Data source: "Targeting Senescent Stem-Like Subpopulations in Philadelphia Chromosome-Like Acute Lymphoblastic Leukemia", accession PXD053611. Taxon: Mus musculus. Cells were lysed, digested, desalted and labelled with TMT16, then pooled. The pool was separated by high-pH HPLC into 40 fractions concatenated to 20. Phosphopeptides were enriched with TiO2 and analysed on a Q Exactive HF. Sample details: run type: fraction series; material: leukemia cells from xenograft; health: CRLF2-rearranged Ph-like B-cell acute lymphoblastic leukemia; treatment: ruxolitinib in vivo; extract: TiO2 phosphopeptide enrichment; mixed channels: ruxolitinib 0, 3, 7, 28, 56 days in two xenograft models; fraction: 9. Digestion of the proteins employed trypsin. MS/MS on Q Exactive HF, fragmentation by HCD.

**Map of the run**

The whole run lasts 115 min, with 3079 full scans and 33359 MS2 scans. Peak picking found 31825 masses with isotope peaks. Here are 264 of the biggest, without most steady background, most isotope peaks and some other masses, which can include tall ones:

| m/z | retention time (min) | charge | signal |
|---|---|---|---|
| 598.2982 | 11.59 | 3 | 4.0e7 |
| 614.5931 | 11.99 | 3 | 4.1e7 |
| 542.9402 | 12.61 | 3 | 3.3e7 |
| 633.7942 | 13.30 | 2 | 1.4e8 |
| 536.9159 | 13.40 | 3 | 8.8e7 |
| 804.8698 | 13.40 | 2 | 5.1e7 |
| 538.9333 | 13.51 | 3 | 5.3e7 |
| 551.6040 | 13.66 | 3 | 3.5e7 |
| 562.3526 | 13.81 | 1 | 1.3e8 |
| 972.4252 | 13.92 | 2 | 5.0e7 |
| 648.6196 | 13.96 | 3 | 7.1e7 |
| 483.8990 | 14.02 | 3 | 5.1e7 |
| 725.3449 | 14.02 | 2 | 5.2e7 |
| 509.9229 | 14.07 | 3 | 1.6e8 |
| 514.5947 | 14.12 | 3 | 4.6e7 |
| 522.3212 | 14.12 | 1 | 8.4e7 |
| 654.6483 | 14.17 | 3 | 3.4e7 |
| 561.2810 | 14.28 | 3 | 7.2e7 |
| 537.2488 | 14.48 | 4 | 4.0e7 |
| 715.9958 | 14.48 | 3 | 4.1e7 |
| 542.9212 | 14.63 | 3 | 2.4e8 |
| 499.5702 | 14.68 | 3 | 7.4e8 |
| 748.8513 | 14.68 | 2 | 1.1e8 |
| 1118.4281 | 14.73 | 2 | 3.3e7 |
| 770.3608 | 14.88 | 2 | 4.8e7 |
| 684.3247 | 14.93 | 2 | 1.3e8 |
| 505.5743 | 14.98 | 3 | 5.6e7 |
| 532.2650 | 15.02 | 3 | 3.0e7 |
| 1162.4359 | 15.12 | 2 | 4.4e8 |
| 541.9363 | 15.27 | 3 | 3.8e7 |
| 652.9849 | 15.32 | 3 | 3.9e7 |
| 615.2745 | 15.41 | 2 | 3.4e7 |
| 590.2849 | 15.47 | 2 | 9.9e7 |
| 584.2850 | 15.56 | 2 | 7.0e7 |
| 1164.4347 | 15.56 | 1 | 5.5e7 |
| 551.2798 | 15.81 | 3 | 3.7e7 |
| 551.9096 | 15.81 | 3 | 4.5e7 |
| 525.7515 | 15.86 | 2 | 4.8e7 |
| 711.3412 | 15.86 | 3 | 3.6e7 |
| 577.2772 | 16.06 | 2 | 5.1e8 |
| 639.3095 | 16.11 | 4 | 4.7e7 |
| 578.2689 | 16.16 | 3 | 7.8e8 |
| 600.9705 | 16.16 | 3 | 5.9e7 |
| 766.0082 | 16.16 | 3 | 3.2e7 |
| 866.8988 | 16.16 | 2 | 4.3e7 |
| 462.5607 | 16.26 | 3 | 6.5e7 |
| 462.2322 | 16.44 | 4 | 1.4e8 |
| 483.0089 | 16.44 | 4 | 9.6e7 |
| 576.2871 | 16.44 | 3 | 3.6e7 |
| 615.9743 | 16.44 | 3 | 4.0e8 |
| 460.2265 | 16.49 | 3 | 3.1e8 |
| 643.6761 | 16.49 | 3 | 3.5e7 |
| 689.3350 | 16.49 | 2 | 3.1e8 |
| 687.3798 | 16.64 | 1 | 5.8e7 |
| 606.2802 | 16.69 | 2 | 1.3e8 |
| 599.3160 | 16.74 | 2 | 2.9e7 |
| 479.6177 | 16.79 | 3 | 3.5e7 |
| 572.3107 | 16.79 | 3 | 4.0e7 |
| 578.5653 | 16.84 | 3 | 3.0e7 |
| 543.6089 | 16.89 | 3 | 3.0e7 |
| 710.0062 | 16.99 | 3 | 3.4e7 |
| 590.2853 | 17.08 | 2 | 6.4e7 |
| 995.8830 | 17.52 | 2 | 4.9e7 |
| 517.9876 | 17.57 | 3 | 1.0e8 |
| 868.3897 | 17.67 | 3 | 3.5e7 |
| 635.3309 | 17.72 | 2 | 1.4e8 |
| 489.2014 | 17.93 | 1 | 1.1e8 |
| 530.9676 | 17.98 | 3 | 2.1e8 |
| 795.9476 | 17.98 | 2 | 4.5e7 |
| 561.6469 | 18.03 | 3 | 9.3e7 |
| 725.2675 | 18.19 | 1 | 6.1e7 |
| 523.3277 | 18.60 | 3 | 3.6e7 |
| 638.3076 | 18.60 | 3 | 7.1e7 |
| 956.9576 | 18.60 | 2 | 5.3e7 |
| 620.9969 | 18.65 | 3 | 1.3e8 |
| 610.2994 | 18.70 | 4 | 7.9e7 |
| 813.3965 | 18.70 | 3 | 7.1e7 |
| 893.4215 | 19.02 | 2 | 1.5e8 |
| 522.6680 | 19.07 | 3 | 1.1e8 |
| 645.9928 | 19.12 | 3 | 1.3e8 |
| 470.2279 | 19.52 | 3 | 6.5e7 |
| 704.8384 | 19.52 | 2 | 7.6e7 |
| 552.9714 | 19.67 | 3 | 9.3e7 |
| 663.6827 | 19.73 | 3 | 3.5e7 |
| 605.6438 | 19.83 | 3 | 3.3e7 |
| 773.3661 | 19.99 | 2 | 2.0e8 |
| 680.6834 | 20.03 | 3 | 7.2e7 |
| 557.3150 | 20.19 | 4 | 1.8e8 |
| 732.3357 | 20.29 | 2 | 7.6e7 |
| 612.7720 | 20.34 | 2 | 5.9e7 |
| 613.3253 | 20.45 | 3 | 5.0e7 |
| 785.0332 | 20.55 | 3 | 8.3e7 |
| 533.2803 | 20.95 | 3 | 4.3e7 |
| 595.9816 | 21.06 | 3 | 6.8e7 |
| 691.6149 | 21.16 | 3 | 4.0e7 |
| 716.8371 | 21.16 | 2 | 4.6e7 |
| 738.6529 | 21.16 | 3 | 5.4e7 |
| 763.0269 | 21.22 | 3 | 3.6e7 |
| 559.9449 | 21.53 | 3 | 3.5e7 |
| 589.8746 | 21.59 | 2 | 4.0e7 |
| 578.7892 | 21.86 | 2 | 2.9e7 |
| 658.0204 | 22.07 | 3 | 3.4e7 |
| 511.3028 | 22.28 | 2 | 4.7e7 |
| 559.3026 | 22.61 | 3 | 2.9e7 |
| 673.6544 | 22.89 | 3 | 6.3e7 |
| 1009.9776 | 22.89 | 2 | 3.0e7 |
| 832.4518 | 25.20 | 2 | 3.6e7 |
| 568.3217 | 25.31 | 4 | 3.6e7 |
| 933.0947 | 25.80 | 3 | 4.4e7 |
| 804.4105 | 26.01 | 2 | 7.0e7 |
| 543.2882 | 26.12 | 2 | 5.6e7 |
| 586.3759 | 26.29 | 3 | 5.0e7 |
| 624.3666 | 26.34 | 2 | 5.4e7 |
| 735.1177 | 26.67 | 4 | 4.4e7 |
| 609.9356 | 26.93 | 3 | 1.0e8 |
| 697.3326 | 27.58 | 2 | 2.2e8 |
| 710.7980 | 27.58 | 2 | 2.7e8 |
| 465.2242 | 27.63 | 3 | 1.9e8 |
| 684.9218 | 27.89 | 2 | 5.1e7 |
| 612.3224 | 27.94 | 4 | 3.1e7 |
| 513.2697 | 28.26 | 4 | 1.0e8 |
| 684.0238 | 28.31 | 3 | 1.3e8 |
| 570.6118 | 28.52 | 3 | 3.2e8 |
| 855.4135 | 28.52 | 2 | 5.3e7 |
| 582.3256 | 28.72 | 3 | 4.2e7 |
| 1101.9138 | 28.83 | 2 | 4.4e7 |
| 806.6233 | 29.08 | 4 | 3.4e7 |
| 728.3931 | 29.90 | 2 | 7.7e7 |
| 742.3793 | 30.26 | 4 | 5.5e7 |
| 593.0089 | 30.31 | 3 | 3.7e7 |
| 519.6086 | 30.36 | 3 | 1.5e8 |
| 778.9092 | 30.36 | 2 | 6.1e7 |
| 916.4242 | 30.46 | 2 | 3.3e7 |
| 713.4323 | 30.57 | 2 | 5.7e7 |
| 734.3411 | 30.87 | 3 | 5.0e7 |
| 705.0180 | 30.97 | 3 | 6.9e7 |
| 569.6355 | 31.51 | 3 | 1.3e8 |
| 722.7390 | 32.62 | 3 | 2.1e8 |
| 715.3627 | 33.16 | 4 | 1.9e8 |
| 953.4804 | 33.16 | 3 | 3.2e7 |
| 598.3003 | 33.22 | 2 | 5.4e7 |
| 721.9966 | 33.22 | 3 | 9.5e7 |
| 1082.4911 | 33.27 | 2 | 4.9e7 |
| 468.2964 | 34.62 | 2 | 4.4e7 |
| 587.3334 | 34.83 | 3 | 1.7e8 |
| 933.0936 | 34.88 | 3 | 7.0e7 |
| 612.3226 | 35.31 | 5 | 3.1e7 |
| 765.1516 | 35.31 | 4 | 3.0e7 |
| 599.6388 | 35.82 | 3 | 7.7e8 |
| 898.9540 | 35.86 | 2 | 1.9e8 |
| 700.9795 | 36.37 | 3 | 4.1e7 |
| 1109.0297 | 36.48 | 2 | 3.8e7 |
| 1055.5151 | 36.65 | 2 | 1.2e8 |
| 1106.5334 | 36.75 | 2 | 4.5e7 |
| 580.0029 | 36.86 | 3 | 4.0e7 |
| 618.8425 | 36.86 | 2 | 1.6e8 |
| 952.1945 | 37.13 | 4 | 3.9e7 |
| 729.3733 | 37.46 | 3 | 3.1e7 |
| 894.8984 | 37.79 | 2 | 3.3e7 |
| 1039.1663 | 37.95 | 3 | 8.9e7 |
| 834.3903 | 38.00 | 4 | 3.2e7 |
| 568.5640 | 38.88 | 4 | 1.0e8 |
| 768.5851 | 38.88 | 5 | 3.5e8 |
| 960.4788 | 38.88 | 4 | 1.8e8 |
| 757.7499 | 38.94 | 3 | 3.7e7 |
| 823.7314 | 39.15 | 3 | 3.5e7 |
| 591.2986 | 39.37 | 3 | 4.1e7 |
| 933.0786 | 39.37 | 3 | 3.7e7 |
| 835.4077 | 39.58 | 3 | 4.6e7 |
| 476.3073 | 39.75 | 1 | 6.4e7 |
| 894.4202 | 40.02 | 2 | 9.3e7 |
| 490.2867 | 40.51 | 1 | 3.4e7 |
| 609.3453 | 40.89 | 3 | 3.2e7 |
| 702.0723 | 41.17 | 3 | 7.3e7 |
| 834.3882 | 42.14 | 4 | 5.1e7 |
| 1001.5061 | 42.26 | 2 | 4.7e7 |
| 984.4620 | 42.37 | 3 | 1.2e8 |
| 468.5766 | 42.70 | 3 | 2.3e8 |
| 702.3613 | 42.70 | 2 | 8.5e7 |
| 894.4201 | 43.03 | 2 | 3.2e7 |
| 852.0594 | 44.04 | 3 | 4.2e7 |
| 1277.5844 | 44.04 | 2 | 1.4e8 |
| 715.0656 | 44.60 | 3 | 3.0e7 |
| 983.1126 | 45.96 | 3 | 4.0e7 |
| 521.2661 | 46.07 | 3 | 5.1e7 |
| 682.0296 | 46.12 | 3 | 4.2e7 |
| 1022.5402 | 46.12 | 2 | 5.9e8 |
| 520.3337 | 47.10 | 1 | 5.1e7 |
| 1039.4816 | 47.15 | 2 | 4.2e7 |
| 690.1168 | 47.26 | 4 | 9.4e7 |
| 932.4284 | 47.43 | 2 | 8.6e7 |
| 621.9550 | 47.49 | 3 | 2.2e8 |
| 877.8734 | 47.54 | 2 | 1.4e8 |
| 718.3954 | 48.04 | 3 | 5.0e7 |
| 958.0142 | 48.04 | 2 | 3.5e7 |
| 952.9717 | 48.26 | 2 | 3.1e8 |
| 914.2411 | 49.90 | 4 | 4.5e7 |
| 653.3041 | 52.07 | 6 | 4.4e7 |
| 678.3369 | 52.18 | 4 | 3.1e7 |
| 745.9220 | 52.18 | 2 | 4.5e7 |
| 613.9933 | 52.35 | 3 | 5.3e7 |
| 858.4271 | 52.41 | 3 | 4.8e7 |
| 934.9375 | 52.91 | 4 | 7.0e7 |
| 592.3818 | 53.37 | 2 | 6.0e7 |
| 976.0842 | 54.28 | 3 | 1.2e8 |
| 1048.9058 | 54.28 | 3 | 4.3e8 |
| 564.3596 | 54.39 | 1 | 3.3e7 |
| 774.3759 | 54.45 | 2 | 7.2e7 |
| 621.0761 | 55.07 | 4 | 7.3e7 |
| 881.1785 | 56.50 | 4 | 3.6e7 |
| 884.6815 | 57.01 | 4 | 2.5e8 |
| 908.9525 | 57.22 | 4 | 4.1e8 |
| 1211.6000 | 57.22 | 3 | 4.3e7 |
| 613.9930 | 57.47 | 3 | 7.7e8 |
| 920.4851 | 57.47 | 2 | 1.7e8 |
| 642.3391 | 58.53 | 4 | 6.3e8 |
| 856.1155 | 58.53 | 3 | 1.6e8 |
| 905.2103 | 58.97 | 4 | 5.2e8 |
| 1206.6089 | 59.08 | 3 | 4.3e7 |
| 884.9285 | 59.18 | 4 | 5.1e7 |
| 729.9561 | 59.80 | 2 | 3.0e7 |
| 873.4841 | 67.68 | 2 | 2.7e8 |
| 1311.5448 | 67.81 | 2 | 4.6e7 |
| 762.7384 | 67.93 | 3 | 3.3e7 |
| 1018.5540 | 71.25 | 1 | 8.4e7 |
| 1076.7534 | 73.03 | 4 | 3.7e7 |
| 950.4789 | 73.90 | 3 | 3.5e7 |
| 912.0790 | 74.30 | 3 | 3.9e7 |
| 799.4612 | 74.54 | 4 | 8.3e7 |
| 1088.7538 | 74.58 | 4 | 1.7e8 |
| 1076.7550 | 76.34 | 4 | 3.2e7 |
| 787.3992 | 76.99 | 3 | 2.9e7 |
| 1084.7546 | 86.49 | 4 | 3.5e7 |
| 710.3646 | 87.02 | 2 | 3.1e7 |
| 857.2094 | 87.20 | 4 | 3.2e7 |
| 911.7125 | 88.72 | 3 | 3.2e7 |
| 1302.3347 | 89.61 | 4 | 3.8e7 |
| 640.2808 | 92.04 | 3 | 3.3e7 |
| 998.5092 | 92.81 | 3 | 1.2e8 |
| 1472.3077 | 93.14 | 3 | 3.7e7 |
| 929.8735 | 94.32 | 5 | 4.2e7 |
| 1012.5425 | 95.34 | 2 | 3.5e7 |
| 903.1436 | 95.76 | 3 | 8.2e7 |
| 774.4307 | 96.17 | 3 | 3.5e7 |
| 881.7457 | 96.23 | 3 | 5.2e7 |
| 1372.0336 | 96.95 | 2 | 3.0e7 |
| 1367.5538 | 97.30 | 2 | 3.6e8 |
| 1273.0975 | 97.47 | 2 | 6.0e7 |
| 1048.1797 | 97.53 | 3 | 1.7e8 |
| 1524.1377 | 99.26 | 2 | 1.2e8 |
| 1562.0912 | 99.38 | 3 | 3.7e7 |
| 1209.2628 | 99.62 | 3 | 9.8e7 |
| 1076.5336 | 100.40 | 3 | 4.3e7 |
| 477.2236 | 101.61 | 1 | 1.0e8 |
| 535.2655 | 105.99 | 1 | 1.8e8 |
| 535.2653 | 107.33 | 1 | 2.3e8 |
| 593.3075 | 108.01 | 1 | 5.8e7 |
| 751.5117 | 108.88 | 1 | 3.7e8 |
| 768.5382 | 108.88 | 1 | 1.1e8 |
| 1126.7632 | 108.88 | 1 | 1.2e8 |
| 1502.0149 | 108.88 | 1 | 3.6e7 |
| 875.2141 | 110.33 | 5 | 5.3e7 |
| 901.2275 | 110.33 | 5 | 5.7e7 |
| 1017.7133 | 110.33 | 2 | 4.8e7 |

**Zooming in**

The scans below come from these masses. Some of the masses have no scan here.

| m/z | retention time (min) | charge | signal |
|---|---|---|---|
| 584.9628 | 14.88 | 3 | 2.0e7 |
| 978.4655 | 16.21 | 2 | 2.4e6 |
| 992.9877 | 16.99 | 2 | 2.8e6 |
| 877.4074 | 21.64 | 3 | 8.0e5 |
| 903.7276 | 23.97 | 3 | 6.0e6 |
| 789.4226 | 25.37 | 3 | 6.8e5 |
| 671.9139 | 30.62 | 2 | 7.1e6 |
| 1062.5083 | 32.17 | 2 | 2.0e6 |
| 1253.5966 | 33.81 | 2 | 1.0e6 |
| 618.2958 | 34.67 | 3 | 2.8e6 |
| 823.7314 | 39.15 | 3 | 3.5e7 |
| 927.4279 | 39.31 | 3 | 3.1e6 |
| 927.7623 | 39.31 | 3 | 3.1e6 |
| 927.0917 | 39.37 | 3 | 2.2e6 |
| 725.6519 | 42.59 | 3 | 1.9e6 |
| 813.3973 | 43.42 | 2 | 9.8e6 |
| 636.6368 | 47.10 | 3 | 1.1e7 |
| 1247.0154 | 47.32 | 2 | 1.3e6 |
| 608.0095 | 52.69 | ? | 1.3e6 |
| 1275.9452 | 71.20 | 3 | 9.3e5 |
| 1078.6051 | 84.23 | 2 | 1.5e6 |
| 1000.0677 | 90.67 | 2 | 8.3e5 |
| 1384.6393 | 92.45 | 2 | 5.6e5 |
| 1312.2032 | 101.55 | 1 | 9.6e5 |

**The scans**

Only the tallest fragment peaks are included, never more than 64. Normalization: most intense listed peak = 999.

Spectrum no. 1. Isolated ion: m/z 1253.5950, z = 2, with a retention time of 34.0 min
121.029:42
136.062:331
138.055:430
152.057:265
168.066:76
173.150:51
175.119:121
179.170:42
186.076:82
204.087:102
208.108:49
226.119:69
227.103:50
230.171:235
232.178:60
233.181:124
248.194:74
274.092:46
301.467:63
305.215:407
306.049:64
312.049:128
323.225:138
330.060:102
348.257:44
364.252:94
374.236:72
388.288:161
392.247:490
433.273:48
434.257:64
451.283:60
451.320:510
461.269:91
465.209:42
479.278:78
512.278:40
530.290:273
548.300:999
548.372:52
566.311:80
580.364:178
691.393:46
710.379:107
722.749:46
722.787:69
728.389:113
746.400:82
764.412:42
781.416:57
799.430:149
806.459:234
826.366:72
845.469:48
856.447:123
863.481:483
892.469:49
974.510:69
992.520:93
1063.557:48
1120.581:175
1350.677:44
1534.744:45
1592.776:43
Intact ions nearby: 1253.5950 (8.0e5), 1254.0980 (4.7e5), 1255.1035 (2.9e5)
Peak labels:
451.320  y1
580.364  y2
806.459  y4
863.481  y5
992.520  y6
1063.557  y7
1120.581  y8
1350.677  y10
392.247  b1
479.278  b2
566.311  b3
764.412  b5
892.469  b7
691.393  y3-H2O
845.469  y5-H2O
974.510  y6-H2O
461.269  b2-H2O
548.300  b3-H2O
746.400  b5-H2O
364.252  a1
451.283  a2
226.119  AGP internal
227.103  PE internal
305.215  tag ion
ID: [+304.2071]-SSSPTAGPS[+79.9663]TEGAEGPEEK[+304.2071] - fair, 80%; or [+304.2071]-SSS[+79.9663]PTAGPSTEGAEGPEEK[+304.2071] - speculative, 5%; or [+304.2071]-SSSPTAGPST[+79.9663]EGAEGPEEK[+304.2071] - speculative, 5%
The site of the modification is ambiguous.

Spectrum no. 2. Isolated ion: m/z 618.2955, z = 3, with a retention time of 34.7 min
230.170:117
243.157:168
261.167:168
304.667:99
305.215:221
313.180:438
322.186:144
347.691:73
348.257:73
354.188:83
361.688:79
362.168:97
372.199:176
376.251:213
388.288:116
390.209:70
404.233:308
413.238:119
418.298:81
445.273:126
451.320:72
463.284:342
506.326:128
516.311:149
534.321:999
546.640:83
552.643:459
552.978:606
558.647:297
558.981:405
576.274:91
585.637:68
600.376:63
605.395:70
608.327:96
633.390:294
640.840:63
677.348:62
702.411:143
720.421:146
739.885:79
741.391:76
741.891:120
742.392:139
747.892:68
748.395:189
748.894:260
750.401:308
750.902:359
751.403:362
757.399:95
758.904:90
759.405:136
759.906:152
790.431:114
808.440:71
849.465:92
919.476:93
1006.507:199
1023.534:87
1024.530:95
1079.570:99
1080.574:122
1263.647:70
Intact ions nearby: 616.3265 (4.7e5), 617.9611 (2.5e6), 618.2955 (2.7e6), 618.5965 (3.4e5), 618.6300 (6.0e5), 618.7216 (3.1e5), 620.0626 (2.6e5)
Peak labels: no assignments
ID: no reliable match

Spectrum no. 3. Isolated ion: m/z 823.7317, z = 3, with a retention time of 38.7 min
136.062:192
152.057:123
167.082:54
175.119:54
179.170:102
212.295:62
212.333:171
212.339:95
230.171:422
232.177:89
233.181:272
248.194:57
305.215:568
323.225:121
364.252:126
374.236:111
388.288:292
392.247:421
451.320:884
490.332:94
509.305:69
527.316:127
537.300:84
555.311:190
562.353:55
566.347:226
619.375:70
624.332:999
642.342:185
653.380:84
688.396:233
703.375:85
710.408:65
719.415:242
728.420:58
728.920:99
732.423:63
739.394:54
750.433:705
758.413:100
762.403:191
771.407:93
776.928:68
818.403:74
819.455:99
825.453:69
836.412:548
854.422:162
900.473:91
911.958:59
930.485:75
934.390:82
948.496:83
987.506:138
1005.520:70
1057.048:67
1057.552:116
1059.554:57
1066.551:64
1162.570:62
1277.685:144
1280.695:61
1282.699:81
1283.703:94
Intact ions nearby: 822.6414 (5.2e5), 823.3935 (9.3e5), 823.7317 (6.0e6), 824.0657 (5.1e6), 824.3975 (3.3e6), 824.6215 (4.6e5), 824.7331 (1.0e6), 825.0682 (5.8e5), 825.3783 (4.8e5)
Peak labels:
451.320  y1
566.347  y2
653.380  y3
750.433  y4
392.247  b1
555.311  b2
934.390  b5
732.423  y4-H2O
819.455  y5-H3PO4
948.496  y6-H3PO4
719.415  y8-H3PO4^2
776.928  y9-H3PO4^2
825.453  y10-H3PO4^2
537.300  b2-H2O
624.332  b3-H3PO4
836.412  b5-H3PO4
364.252  a1
527.316  a2
490.332  GK[+304.2071] internal
562.353  K[+304.2071]E internal
619.375  GK[+304.2071]E internal
305.215  tag ion
ID: [+304.2071]-SYS[+79.9663]PDGK[+304.2071]ES[+79.9663]PSDK[+304.2071] - firm, 99%

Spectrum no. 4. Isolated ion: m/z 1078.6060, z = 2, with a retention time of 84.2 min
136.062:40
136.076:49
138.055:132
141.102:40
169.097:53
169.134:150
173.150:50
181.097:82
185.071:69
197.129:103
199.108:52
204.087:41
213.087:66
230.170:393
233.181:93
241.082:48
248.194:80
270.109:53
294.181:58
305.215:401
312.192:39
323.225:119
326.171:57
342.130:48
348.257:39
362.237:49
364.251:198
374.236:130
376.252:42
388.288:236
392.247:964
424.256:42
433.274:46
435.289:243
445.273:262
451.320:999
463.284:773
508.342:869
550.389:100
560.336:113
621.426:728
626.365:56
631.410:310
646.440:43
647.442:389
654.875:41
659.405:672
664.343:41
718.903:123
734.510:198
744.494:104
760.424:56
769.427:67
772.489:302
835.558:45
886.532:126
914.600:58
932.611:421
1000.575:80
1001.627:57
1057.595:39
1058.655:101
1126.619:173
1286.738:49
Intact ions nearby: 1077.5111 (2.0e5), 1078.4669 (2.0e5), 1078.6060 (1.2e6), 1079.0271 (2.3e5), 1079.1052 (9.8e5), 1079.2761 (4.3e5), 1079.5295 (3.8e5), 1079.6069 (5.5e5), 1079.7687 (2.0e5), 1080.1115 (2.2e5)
Peak labels:
451.320  y1
508.342  y2
621.426  y3
734.510  y4
835.558  y5
932.611  y6
392.247  b1
463.284  b2
560.336  b3
659.405  b4
772.489  b5
886.532  b6
1000.575  b7
1057.595  b8
914.600  y6-H2O
1001.627  y7-H3PO4
1058.655  y8-H3PO4
1286.738  y10-H3PO4
445.273  b2-H2O
1126.619  b9-H3PO4
364.251  a1
435.289  a2
631.410  a4
744.494  a5
141.102  AP-CO internal
169.097  AP internal
169.134  PV-CO internal
181.097  PT-H2O internal
197.129  PV internal
199.108  PT internal
294.181  PTI-H2O internal
312.192  PTI internal
424.256  PVIN internal
305.215  tag ion
ID: [+304.2071]-SAPVINNGS[+79.9663]PTILGK[+304.2071] - firm, 99%

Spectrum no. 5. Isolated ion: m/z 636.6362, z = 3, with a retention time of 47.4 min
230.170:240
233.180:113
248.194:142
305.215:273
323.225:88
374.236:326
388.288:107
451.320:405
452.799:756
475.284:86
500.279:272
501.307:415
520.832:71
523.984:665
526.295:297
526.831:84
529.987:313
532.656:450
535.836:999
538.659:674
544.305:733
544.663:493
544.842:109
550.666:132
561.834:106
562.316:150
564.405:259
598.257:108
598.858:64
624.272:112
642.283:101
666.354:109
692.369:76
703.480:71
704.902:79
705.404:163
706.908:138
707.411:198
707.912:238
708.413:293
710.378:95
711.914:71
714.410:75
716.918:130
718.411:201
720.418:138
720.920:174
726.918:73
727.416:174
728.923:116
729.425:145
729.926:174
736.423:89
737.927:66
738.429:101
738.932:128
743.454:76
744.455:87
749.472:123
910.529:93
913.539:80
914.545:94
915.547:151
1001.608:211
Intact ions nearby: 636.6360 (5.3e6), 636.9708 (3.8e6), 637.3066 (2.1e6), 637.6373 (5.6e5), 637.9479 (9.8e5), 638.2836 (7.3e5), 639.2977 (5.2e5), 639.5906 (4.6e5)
Peak labels:
451.320  y1
564.405  y2
452.799  y5^2
703.480  y3-NH3
535.836  y7-H3PO4^2
475.284  b2-H3PO4
642.283  b3-H3PO4
305.215  tag ion
ID: [+304.2071]-S[+79.9663]TS[+79.9663]PS[+79.9663]PSRLK[+304.2071] - tentative, 45%; or [+304.2071]-ST[+79.9663]S[+79.9663]PS[+79.9663]PSRLK[+304.2071] - speculative, 10%
The site of the modification is ambiguous.

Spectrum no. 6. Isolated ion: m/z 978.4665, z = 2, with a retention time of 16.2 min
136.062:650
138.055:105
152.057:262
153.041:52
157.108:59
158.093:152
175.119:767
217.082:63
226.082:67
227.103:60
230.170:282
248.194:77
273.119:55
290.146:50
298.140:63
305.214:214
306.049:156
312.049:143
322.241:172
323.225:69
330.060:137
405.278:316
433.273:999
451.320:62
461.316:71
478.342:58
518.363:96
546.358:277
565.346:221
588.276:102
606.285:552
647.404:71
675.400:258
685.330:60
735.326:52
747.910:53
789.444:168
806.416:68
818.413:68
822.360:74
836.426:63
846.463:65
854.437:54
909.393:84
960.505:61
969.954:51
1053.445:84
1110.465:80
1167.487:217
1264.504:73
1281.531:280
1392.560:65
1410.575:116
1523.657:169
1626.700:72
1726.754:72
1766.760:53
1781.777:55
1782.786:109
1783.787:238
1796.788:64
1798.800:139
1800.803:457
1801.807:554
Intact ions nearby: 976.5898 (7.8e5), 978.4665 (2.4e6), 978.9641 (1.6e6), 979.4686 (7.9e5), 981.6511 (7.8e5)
Peak labels:
175.119  y1
290.146  y2
606.285  y5
735.326  y6
822.360  y7
909.393  y8
1053.445  y10
1110.465  y11
1167.487  y12
1281.531  y13
1410.575  y14
1523.657  y15
433.273  b1
546.358  b2
675.400  b3
789.444  b4
846.463  b5
960.505  b7
157.108  y1-H2O
158.093  y1-NH3
273.119  y2-NH3
588.276  y5-H2O
1264.504  y13-NH3
1392.560  y14-H2O
405.278  a1
518.363  a2
647.404  a3
969.954  p-NH3^2
217.082  SE internal
305.214  tag ion
ID: [+304.2071]-QLENGGGSSSESQTDR - firm, 99%

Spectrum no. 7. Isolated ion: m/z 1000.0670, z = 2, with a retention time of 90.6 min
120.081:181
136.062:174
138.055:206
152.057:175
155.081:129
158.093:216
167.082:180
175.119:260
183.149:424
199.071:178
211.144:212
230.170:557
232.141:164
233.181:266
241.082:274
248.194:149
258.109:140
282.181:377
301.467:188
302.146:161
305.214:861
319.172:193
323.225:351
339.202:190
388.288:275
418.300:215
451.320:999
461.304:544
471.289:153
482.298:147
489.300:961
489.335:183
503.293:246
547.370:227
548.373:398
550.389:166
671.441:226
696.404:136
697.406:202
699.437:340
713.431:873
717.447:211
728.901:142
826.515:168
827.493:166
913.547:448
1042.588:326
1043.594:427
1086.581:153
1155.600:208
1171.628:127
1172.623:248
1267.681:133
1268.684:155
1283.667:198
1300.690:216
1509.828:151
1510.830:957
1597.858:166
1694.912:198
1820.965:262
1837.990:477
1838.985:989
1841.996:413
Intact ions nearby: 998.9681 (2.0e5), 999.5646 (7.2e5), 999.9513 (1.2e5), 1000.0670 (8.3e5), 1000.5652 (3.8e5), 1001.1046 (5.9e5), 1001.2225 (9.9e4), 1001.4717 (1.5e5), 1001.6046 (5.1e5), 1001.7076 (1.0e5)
Peak labels:
175.119  y1
232.141  y2
319.172  y3
503.293  y5
713.431  y7
826.515  y8
913.547  y9
1042.588  y10
1171.628  y11
1509.828  y14
489.300  b2
699.437  b4
827.493  b5
158.093  y1-NH3
302.146  y3-NH3
696.404  y7-NH3
471.289  b2-H2O
1267.681  b9-H2O
461.304  a2
671.441  a4
282.181  PIA internal
339.202  PIQ internal
482.298  PIALS internal
305.214  tag ion
697.406  y7-NH3 iso1
1043.594  y10 iso1
1172.623  y11 iso1
1268.684  b9-H2O iso1
1510.830  y14 iso1
ID: [+304.2071]-PSPIQEESIPIALSGR as its M+1 isotope - good, 90%

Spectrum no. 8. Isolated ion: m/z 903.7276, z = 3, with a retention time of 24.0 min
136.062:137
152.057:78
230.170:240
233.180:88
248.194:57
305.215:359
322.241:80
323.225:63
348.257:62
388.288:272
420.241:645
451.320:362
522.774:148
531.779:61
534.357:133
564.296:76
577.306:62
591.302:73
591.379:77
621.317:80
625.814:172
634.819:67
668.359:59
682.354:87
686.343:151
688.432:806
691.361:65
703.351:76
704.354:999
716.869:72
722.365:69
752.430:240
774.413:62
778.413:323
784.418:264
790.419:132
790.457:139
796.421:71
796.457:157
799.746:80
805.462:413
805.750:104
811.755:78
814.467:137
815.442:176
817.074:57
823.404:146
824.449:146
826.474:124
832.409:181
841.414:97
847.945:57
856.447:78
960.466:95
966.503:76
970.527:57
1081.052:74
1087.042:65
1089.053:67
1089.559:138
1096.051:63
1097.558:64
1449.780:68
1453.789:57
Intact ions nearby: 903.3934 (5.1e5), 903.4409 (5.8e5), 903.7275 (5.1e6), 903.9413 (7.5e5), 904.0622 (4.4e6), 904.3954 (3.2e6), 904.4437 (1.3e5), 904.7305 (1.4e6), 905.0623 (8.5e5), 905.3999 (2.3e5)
Peak labels:
451.320  y1
752.430  y4
420.241  b1
564.296  b3
621.317  b4
722.365  b5
534.357  y2-CH4SO
591.379  y3-CH4SO
688.432  y4-CH4SO
704.354  b5-H2O
522.774  b8-H3PO4^2
591.302  b9-H3PO4^2
634.819  b10-H3PO4^2
691.361  b11-H3PO4^2
305.215  tag ion
ID: [+304.2071]-DGSGTPS[+79.9663]RHSLSGS[+79.9663]S[+79.9663]PGM[+15.9949]K[+304.2071] - tentative, 40%; or [+304.2071]-DGSGTPS[+79.9663]RHSLS[+79.9663]GSS[+79.9663]PGM[+15.9949]K[+304.2071] - speculative, 25%; or [+304.2071]-DGSGTPS[+79.9663]RHSLS[+79.9663]GS[+79.9663]SPGM[+15.9949]K[+304.2071] - speculative, 10%; or [+304.2071]-DGSGT[+79.9663]PSRHSLSGS[+79.9663]S[+79.9663]PGM[+15.9949]K[+304.2071] - speculative, 10%
The site of the modification is ambiguous.

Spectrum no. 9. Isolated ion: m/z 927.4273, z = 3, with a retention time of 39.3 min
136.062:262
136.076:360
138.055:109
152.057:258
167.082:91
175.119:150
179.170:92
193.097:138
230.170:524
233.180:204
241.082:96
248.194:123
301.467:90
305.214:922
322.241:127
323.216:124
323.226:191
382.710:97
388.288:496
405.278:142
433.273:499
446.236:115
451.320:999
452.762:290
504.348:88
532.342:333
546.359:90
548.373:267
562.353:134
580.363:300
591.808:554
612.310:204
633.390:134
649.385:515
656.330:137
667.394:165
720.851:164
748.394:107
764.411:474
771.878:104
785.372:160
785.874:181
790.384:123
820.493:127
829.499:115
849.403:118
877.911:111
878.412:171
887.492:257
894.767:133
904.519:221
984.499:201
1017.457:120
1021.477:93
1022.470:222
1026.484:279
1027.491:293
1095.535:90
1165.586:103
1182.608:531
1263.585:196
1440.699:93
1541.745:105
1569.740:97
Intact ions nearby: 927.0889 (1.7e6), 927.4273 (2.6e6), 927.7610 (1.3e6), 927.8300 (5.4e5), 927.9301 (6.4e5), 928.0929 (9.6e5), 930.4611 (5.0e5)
Peak labels:
451.320  y1
580.363  y2
433.273  b1
532.342  b2
633.390  b3
904.519  b5
452.762  b5^2
1182.608  b7
591.808  b7^2
656.330  b8^2
1440.699  b9
720.851  b9^2
1569.740  b10
785.372  b10^2
849.403  b11^2
877.911  b12^2
562.353  y2-H2O
649.385  y3-H3PO4
764.411  y4-H3PO4
382.710  y4-H3PO4^2
984.499  y6-H3PO4
887.492  b5-NH3
1165.586  b7-NH3
405.278  a1
504.348  a2
1541.745  a10
136.076  immonium Y
305.214  tag ion
785.874  b10^2 iso1
878.412  b12^2 iso1
ID: [+304.2071]-QVTRDYDEEEQGYDS[+79.9663]EK[+304.2071] as its M+1 isotope - firm, 99%

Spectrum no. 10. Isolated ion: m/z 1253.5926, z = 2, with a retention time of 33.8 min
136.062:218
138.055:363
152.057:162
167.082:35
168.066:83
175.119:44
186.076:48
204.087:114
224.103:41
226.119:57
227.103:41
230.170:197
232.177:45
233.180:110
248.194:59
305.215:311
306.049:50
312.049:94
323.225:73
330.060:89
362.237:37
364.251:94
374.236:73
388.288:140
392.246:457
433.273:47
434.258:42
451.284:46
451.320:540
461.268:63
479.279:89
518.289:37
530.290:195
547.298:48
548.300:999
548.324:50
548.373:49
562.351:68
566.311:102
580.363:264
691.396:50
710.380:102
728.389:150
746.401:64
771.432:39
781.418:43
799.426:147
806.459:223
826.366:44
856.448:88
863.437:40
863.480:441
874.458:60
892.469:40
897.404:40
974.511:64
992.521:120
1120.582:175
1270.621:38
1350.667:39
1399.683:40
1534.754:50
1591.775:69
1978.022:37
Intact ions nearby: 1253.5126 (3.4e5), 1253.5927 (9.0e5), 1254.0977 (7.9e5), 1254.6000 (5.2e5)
Peak labels:
451.320  y1
580.363  y2
806.459  y4
863.480  y5
992.521  y6
1120.582  y8
1350.667  y10
1534.754  y12
1591.775  y13
392.246  b1
479.279  b2
562.351  y2-H2O
691.396  y3-H2O
974.511  y6-H2O
461.268  b2-H2O
548.300  b3-H3PO4
746.401  b5-H3PO4
826.366  b5-H2O
897.404  b6-H2O
874.458  b7-H3PO4
364.251  a1
451.284  a2
226.119  AGP internal
227.103  PE internal
305.215  tag ion
ID: [+304.2071]-SSS[+79.9663]PTAGPSTEGAEGPEEK[+304.2071] - good, 90%; or [+304.2071]-SSSPT[+79.9663]AGPSTEGAEGPEEK[+304.2071] - speculative, 5%
The site of the modification is ambiguous.

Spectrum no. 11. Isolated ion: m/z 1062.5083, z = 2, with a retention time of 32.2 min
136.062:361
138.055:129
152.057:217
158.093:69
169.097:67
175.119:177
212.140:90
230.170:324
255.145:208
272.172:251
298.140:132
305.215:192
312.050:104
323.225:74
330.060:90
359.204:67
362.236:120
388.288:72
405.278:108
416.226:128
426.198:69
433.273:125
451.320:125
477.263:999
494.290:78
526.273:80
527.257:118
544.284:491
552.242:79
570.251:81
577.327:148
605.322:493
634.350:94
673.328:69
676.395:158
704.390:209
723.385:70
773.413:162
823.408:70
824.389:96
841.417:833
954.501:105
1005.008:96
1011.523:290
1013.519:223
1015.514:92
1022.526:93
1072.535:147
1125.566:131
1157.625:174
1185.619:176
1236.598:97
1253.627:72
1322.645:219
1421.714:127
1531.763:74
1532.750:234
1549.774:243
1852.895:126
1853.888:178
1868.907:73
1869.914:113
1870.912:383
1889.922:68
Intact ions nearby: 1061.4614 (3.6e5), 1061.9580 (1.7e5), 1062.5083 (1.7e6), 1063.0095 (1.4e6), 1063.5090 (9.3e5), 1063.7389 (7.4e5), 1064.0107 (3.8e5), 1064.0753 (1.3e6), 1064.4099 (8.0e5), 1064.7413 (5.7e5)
Peak labels:
175.119  y1
272.172  y2
359.204  y3
416.226  y4
544.284  y5
673.328  y6
841.417  y8
954.501  y9
1011.523  y10
1125.566  y11
1253.627  y12
362.236  b1
477.263  b2
605.322  b3
704.390  b4
158.093  y1-NH3
255.145  y2-NH3
526.273  y5-H2O
527.257  y5-NH3
823.408  y8-H2O
1236.598  y12-NH3
1322.645  y13-H3PO4
1421.714  y14-H3PO4
1549.774  y15-H3PO4
773.413  b5-H3PO4
1015.514  b7-H3PO4
1072.535  b8-H3PO4
1185.619  b9-H3PO4
577.327  a3
676.395  a4
1013.519  p-H3PO4^2
169.097  PA internal
298.140  PAE internal
426.198  PAEQ internal
570.251  PAEQGS internal
305.215  tag ion
ID: [+304.2071]-GDQVS[+79.9663]QNGLPAEQGSPR - firm, 99%

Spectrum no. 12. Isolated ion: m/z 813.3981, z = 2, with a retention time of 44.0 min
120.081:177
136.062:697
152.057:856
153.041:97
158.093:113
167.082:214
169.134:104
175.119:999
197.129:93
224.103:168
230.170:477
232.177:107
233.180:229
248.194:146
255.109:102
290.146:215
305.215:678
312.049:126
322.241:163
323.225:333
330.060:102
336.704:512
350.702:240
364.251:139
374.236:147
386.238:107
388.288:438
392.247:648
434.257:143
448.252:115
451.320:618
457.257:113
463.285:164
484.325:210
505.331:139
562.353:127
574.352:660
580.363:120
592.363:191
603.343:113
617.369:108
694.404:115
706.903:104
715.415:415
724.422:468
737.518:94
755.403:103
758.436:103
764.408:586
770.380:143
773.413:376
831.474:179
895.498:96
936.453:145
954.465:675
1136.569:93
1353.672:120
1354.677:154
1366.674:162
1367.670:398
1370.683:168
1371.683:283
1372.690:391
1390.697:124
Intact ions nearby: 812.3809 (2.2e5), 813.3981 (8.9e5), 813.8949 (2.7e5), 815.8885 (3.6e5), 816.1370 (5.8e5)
Peak labels:
175.119  y1
290.146  y2
770.380  y6
954.465  y8
392.247  b1
505.331  b2
158.093  y1-NH3
936.453  y8-H2O
1136.569  y10-H3PO4
574.352  b3-H3PO4
758.436  b5-H3PO4
895.498  b6-H3PO4
448.252  b6-H3PO4^2
364.251  a1
764.408  p-H3PO4^2
305.215  tag ion
ID: [+304.2071]-SLS[+79.9663]PSHLTEDR - fair, 80%; or [+304.2071]-SLSPS[+79.9663]HLTEDR - speculative, 15%
The site of the modification is ambiguous.

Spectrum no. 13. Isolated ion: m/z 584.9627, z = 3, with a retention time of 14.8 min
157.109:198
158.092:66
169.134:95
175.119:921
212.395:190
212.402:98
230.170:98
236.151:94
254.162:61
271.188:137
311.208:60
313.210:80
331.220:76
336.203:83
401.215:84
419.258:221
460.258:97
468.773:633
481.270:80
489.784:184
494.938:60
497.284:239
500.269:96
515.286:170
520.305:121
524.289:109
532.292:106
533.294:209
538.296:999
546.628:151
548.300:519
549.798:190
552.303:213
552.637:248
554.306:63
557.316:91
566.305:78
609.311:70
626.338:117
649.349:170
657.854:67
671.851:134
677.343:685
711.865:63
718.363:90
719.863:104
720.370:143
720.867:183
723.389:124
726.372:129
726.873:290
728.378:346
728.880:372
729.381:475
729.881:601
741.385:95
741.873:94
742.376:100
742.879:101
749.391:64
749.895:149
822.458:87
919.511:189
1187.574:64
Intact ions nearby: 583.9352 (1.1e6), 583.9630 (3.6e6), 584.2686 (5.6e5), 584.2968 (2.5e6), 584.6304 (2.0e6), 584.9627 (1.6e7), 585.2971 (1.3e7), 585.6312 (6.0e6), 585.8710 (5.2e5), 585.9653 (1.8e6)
Peak labels:
175.119  y1
331.220  y2
460.258  y3
557.316  y4
419.258  b1
548.300  b2
677.343  b3
515.286  b6^2
157.109  y1-H2O
158.092  y1-NH3
313.210  y2-H2O
626.338  y5-H3PO4
489.784  y8-H3PO4^2
1187.574  y9-H2O
554.306  y9-H3PO4^2
549.798  b7-H3PO4^2
520.305  a2
649.349  a3
552.303  p-H3PO4^3
552.637  p-H3PO4^3 iso1
ID: [+304.2071]-NEEPVRS[+79.9663]PERR - firm, 99%

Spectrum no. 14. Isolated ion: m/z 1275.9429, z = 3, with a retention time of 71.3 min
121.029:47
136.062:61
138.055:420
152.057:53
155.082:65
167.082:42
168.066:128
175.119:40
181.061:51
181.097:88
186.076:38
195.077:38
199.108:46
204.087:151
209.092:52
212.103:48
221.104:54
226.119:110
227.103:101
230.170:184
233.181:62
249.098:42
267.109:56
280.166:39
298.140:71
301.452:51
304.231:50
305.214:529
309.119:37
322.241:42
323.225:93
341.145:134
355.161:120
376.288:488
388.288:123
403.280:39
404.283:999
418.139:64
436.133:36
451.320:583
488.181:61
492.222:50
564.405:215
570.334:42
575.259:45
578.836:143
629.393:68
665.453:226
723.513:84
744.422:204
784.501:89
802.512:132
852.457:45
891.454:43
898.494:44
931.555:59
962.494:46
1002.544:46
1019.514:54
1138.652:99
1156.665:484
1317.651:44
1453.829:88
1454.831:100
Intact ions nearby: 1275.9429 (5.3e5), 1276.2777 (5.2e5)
Peak labels:
451.320  y1
564.405  y2
665.453  y3
802.512  y4
931.555  y5
1156.665  y7
578.836  y7^2
1453.829  y10
404.283  b1
629.393  b3
744.422  b4
891.454  b5
962.494  b6
1019.514  b7
784.501  y4-H2O
1138.652  y7-H2O
898.494  b6-CH4SO
376.288  a1
155.082  GP internal
181.097  PT-H2O internal
199.108  PT internal
209.092  PE-H2O internal
212.103  PN internal
226.119  PQ internal
227.103  PE internal
249.098  EH-H2O internal
267.109  EH internal
298.140  PEA internal
341.145  PQD internal
355.161  QEP internal
488.181  PQDM[+15.9949] internal
492.222  PQEH internal
305.214  tag ion
1454.831  y10 iso1
ID: [+304.2071]-VPQDM[+15.9949]AGPEALS[+79.9663]PNM[+15.9949]C[+58.0055]QEPTVPQEHTLK[+304.2071] - good, 85%

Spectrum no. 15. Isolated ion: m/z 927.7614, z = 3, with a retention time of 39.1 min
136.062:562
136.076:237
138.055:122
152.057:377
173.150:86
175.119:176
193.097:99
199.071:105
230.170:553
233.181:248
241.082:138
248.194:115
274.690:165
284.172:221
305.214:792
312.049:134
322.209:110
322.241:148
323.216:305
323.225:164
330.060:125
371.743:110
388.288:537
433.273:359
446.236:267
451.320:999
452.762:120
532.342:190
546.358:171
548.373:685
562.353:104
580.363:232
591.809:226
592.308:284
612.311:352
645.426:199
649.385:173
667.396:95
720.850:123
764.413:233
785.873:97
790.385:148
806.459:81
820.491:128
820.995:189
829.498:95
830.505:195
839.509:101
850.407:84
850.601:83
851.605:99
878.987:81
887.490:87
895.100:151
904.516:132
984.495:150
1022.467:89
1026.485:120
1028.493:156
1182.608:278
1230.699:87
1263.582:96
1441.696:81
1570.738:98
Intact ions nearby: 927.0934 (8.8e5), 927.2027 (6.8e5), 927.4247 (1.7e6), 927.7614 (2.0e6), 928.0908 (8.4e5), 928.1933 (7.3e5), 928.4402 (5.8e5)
Peak labels:
451.320  y1
580.363  y2
433.273  b1
532.342  b2
904.516  b5
452.762  b5^2
1182.608  b7
591.809  b7^2
720.850  b9^2
562.353  y2-H2O
649.385  y3-H3PO4
764.413  y4-H3PO4
984.495  y6-H3PO4
887.490  b5-NH3
136.076  immonium Y
305.214  tag ion
592.308  b7^2 iso1
ID: [+304.2071]-QVTRDYDEEEQGYDS[+79.9663]EK[+304.2071] as its M+2 isotope - good, 95%

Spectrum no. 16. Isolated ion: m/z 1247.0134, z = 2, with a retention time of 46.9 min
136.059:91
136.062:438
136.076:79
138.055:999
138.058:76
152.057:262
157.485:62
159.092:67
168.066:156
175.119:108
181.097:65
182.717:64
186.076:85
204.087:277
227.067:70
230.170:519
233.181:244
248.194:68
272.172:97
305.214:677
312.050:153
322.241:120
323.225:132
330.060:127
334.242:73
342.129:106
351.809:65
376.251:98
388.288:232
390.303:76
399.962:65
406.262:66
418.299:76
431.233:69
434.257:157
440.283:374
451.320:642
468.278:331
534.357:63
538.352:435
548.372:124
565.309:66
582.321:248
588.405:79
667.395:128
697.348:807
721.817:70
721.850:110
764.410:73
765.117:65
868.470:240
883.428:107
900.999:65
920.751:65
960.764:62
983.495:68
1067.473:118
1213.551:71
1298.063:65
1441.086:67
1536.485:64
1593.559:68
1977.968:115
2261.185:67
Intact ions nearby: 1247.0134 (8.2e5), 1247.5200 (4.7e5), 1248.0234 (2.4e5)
Peak labels:
451.320  y1
538.352  y2
667.395  y3
868.470  y5
983.495  y6
1213.551  y8
468.278  b1
582.321  b2
697.348  b3
883.428  b4
764.410  y4-NH3
1067.473  b6-H3PO4
440.283  a1
136.076  immonium Y
159.092  immonium W
305.214  tag ion
ID: [+304.2071]-YNDWS[+79.9663]DDDDDSNESK[+304.2071] - firm, 99%

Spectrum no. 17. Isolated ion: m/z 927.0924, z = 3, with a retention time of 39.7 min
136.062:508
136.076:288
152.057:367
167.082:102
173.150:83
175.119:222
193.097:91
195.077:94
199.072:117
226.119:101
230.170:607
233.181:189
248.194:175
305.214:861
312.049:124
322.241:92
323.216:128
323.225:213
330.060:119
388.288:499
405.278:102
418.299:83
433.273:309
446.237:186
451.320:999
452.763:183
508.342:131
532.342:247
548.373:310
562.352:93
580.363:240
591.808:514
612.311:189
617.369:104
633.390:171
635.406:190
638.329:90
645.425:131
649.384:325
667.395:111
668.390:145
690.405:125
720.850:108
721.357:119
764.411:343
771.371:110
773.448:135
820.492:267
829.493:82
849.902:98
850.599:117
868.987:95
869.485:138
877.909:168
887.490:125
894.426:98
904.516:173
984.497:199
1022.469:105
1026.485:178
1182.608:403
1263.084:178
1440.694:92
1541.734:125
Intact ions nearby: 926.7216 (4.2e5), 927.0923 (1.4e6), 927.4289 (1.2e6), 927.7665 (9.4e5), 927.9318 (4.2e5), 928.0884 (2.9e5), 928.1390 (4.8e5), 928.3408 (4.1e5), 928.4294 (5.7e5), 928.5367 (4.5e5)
Peak labels:
451.320  y1
580.363  y2
433.273  b1
532.342  b2
633.390  b3
904.516  b5
452.763  b5^2
1182.608  b7
591.808  b7^2
1440.694  b9
720.850  b9^2
877.909  b12^2
562.352  y2-H2O
649.384  y3-H3PO4
764.411  y4-H3PO4
984.497  y6-H3PO4
887.490  b5-NH3
405.278  a1
894.426  p-H3PO4^3
136.076  immonium Y
305.214  tag ion
721.357  b9^2 iso1
ID: [+304.2071]-QVTRDYDEEEQGYDS[+79.9663]EK[+304.2071] - firm, 98%

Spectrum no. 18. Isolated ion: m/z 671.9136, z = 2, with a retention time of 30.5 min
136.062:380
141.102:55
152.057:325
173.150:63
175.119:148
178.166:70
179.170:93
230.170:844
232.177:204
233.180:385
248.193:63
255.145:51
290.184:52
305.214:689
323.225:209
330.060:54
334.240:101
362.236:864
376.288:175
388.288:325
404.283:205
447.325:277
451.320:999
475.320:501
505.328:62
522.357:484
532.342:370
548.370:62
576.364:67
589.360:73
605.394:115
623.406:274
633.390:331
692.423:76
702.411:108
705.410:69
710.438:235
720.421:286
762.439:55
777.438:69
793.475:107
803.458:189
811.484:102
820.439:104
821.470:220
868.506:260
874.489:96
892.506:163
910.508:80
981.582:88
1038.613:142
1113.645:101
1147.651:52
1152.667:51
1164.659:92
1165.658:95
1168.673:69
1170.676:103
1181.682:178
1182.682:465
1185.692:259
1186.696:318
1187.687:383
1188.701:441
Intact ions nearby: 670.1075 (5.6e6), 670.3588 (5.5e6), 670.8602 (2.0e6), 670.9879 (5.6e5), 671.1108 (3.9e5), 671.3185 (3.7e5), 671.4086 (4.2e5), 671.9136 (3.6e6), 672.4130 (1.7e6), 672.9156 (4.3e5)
Peak labels:
451.320  y1
522.357  y2
623.406  y3
710.438  y4
811.484  y5
868.506  y6
981.582  y7
362.236  b1
475.320  b2
532.342  b3
633.390  b4
720.421  b5
821.470  b6
892.506  b7
505.328  y2-NH3
605.394  y3-H2O
692.423  y4-H2O
793.475  y5-H2O
702.411  b5-H2O
803.458  b6-H2O
874.489  b7-H2O
334.240  a1
447.325  a2
305.214  tag ion
ID: [+304.2071]-GLGTSTAK[+304.2071] - firm, 99%

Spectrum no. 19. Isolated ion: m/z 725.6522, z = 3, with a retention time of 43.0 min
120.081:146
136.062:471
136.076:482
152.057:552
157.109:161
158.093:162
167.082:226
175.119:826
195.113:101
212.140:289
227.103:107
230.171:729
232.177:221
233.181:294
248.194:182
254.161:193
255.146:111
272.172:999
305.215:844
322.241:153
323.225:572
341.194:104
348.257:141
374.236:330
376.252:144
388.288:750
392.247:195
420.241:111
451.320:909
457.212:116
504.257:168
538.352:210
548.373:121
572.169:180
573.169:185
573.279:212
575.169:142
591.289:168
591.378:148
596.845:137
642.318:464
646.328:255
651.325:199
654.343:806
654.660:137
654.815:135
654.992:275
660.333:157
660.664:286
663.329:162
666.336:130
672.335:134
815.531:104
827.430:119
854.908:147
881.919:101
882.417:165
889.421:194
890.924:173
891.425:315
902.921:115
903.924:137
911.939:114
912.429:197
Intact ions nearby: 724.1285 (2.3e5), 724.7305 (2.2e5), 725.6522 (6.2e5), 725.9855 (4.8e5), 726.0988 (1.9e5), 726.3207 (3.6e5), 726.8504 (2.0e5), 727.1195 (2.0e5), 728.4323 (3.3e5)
Peak labels:
175.119  y1
272.172  y2
392.247  b1
654.343  b3
157.109  y1-H2O
158.093  y1-NH3
254.161  y2-H2O
255.146  y2-NH3
341.194  y3-H3PO4
504.257  y4-H3PO4
591.289  y5-H3PO4
120.081  immonium F
136.076  immonium Y
305.215  tag ion
ID: [+304.2071]-SFDY[+79.9663]NYRRSYS[+79.9663]PR - fair, 70%; or [+304.2071]-SFDYNY[+79.9663]RRSYS[+79.9663]PR - speculative, 15%; or [+304.2071]-SFDYNYRRS[+79.9663]YS[+79.9663]PR - speculative, 10%
The site of the modification is ambiguous.

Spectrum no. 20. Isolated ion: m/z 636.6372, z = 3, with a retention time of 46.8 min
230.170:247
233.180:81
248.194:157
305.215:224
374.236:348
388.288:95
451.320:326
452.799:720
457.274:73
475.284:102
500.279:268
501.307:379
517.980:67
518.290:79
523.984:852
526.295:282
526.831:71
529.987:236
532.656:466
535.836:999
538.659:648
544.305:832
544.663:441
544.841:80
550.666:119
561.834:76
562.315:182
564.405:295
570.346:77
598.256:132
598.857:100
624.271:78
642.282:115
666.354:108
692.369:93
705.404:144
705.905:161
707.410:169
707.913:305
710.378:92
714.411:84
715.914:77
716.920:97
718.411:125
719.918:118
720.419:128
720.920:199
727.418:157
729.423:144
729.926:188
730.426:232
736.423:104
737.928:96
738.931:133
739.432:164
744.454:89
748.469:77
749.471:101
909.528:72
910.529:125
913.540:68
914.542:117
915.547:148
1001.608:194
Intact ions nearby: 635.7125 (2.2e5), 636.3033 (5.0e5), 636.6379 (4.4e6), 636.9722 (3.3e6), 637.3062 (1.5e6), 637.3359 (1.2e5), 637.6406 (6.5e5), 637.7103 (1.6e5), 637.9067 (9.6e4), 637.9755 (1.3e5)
Peak labels:
451.320  y1
564.405  y2
452.799  y5^2
535.836  y7-H3PO4^2
475.284  b2-H3PO4
642.282  b3-H3PO4
305.215  tag ion
ID: [+304.2071]-S[+79.9663]TS[+79.9663]PS[+79.9663]PSRLK[+304.2071] - speculative, 35%; or [+304.2071]-ST[+79.9663]S[+79.9663]PS[+79.9663]PSRLK[+304.2071] - speculative, 10%
The site of the modification is ambiguous.

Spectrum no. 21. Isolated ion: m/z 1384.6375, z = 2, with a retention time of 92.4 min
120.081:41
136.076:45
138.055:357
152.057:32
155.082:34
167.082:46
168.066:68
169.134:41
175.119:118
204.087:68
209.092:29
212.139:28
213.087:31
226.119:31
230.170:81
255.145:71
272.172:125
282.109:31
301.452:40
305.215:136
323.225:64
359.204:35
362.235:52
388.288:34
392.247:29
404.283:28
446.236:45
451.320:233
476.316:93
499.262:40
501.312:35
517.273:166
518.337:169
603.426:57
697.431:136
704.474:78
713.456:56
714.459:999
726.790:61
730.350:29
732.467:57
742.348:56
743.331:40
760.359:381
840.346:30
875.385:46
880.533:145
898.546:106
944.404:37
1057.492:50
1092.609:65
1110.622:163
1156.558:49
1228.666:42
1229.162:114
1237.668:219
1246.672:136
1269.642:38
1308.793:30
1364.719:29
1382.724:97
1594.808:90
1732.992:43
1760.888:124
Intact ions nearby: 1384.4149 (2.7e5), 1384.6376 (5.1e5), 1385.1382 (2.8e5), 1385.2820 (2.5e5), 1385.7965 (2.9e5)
Peak labels:
175.119  y1
272.172  y2
359.204  y3
446.236  y4
517.273  y5
760.359  y7
875.385  y8
362.235  b1
518.337  b2
255.145  y2-NH3
499.262  y5-H2O
742.348  y7-H2O
743.331  y7-NH3
944.404  y9-H3PO4
1057.492  y10-H3PO4
1156.558  y11-H3PO4
1269.642  y12-H3PO4
1382.724  y13-H3PO4
1594.808  y15-H3PO4
501.312  b2-NH3
714.459  b4-H3PO4
603.426  a3
213.087  PD internal
305.215  tag ion
ID: [+304.2071]-GRLT[+79.9663]PS[+79.9663]PDIIVLS[+79.9663]DNEASSPR - tentative, 60%

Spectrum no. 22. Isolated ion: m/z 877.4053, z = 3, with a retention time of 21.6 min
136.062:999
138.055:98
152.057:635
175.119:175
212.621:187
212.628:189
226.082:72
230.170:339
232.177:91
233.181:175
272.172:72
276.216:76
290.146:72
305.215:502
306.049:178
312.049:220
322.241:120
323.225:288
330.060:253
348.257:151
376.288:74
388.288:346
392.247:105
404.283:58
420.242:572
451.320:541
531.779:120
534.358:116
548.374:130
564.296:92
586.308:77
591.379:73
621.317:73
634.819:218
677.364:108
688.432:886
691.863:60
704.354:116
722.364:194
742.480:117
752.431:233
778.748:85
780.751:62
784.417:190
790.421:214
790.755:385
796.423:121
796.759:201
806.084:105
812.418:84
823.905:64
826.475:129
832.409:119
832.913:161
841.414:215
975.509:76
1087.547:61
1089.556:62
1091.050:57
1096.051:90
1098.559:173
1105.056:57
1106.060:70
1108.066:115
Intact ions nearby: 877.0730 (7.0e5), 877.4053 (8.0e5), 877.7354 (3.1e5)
Peak labels:
451.320  y1
752.431  y4
420.242  b1
564.296  b3
621.317  b4
722.364  b5
531.779  b8^2
534.358  y2-CH4SO
591.379  y3-CH4SO
688.432  y4-CH4SO
704.354  b5-H2O
634.819  b10-H3PO4^2
392.247  a1
305.215  tag ion
ID: [+304.2071]-DGSGTPSRHS[+79.9663]LSGSS[+79.9663]PGM[+15.9949]K[+304.2071] as its M+1 isotope - speculative, 30%; or [+304.2071]-DGSGTPSRHS[+79.9663]LS[+79.9663]GSSPGM[+15.9949]K[+304.2071] as its M+1 isotope - speculative, 20%; or [+304.2071]-DGSGTPSRHS[+79.9663]LSGS[+79.9663]SPGM[+15.9949]K[+304.2071] as its M+1 isotope - speculative, 15%
The site of the modification is ambiguous.

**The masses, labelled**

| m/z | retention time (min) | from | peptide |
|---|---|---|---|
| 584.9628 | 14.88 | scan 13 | [+304.2071]-NEEPVRS[+79.9663]PERR |
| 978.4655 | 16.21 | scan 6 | [+304.2071]-QLENGGGSSSESQTDR |
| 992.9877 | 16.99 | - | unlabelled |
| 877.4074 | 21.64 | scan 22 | [+304.2071]-DGSGTPSRHS[+79.9663]LSGSS[+79.9663]PGM[+15.9949]K[+304.2071] as its M+1 isotope (only a guess) |
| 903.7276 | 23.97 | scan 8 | [+304.2071]-DGSGTPS[+79.9663]RHSLSGS[+79.9663]S[+79.9663]PGM[+15.9949]K[+304.2071] (site uncertain) |
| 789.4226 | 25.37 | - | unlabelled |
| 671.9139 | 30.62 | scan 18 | [+304.2071]-GLGTSTAK[+304.2071] |
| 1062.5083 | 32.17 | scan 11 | [+304.2071]-GDQVS[+79.9663]QNGLPAEQGSPR |
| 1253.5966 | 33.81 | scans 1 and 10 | [+304.2071]-SSS[+79.9663]PTAGPSTEGAEGPEEK[+304.2071] (site uncertain) |
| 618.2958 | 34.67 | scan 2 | unlabelled |
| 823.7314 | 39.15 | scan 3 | [+304.2071]-SYS[+79.9663]PDGK[+304.2071]ES[+79.9663]PSDK[+304.2071] |
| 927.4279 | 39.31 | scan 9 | [+304.2071]-QVTRDYDEEEQGYDS[+79.9663]EK[+304.2071] as its M+1 isotope |
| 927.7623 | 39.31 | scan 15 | [+304.2071]-QVTRDYDEEEQGYDS[+79.9663]EK[+304.2071] as its M+2 isotope |
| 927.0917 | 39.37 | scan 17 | [+304.2071]-QVTRDYDEEEQGYDS[+79.9663]EK[+304.2071] |
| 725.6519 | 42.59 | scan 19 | [+304.2071]-SFDY[+79.9663]NYRRSYS[+79.9663]PR (site uncertain) |
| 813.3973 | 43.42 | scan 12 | [+304.2071]-SLS[+79.9663]PSHLTEDR (site uncertain) |
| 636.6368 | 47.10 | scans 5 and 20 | [+304.2071]-S[+79.9663]TS[+79.9663]PS[+79.9663]PSRLK[+304.2071] (only a guess) |
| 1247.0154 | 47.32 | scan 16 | [+304.2071]-YNDWS[+79.9663]DDDDDSNESK[+304.2071] |
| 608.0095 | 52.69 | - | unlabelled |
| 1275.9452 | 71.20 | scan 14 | [+304.2071]-VPQDM[+15.9949]AGPEALS[+79.9663]PNM[+15.9949]C[+58.0055]QEPTVPQEHTLK[+304.2071] |
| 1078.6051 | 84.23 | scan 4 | [+304.2071]-SAPVINNGS[+79.9663]PTILGK[+304.2071] |
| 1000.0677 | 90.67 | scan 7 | [+304.2071]-PSPIQEESIPIALSGR as its M+1 isotope |
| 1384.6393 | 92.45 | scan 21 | [+304.2071]-GRLT[+79.9663]PS[+79.9663]PDIIVLS[+79.9663]DNEASSPR (uncertain) |
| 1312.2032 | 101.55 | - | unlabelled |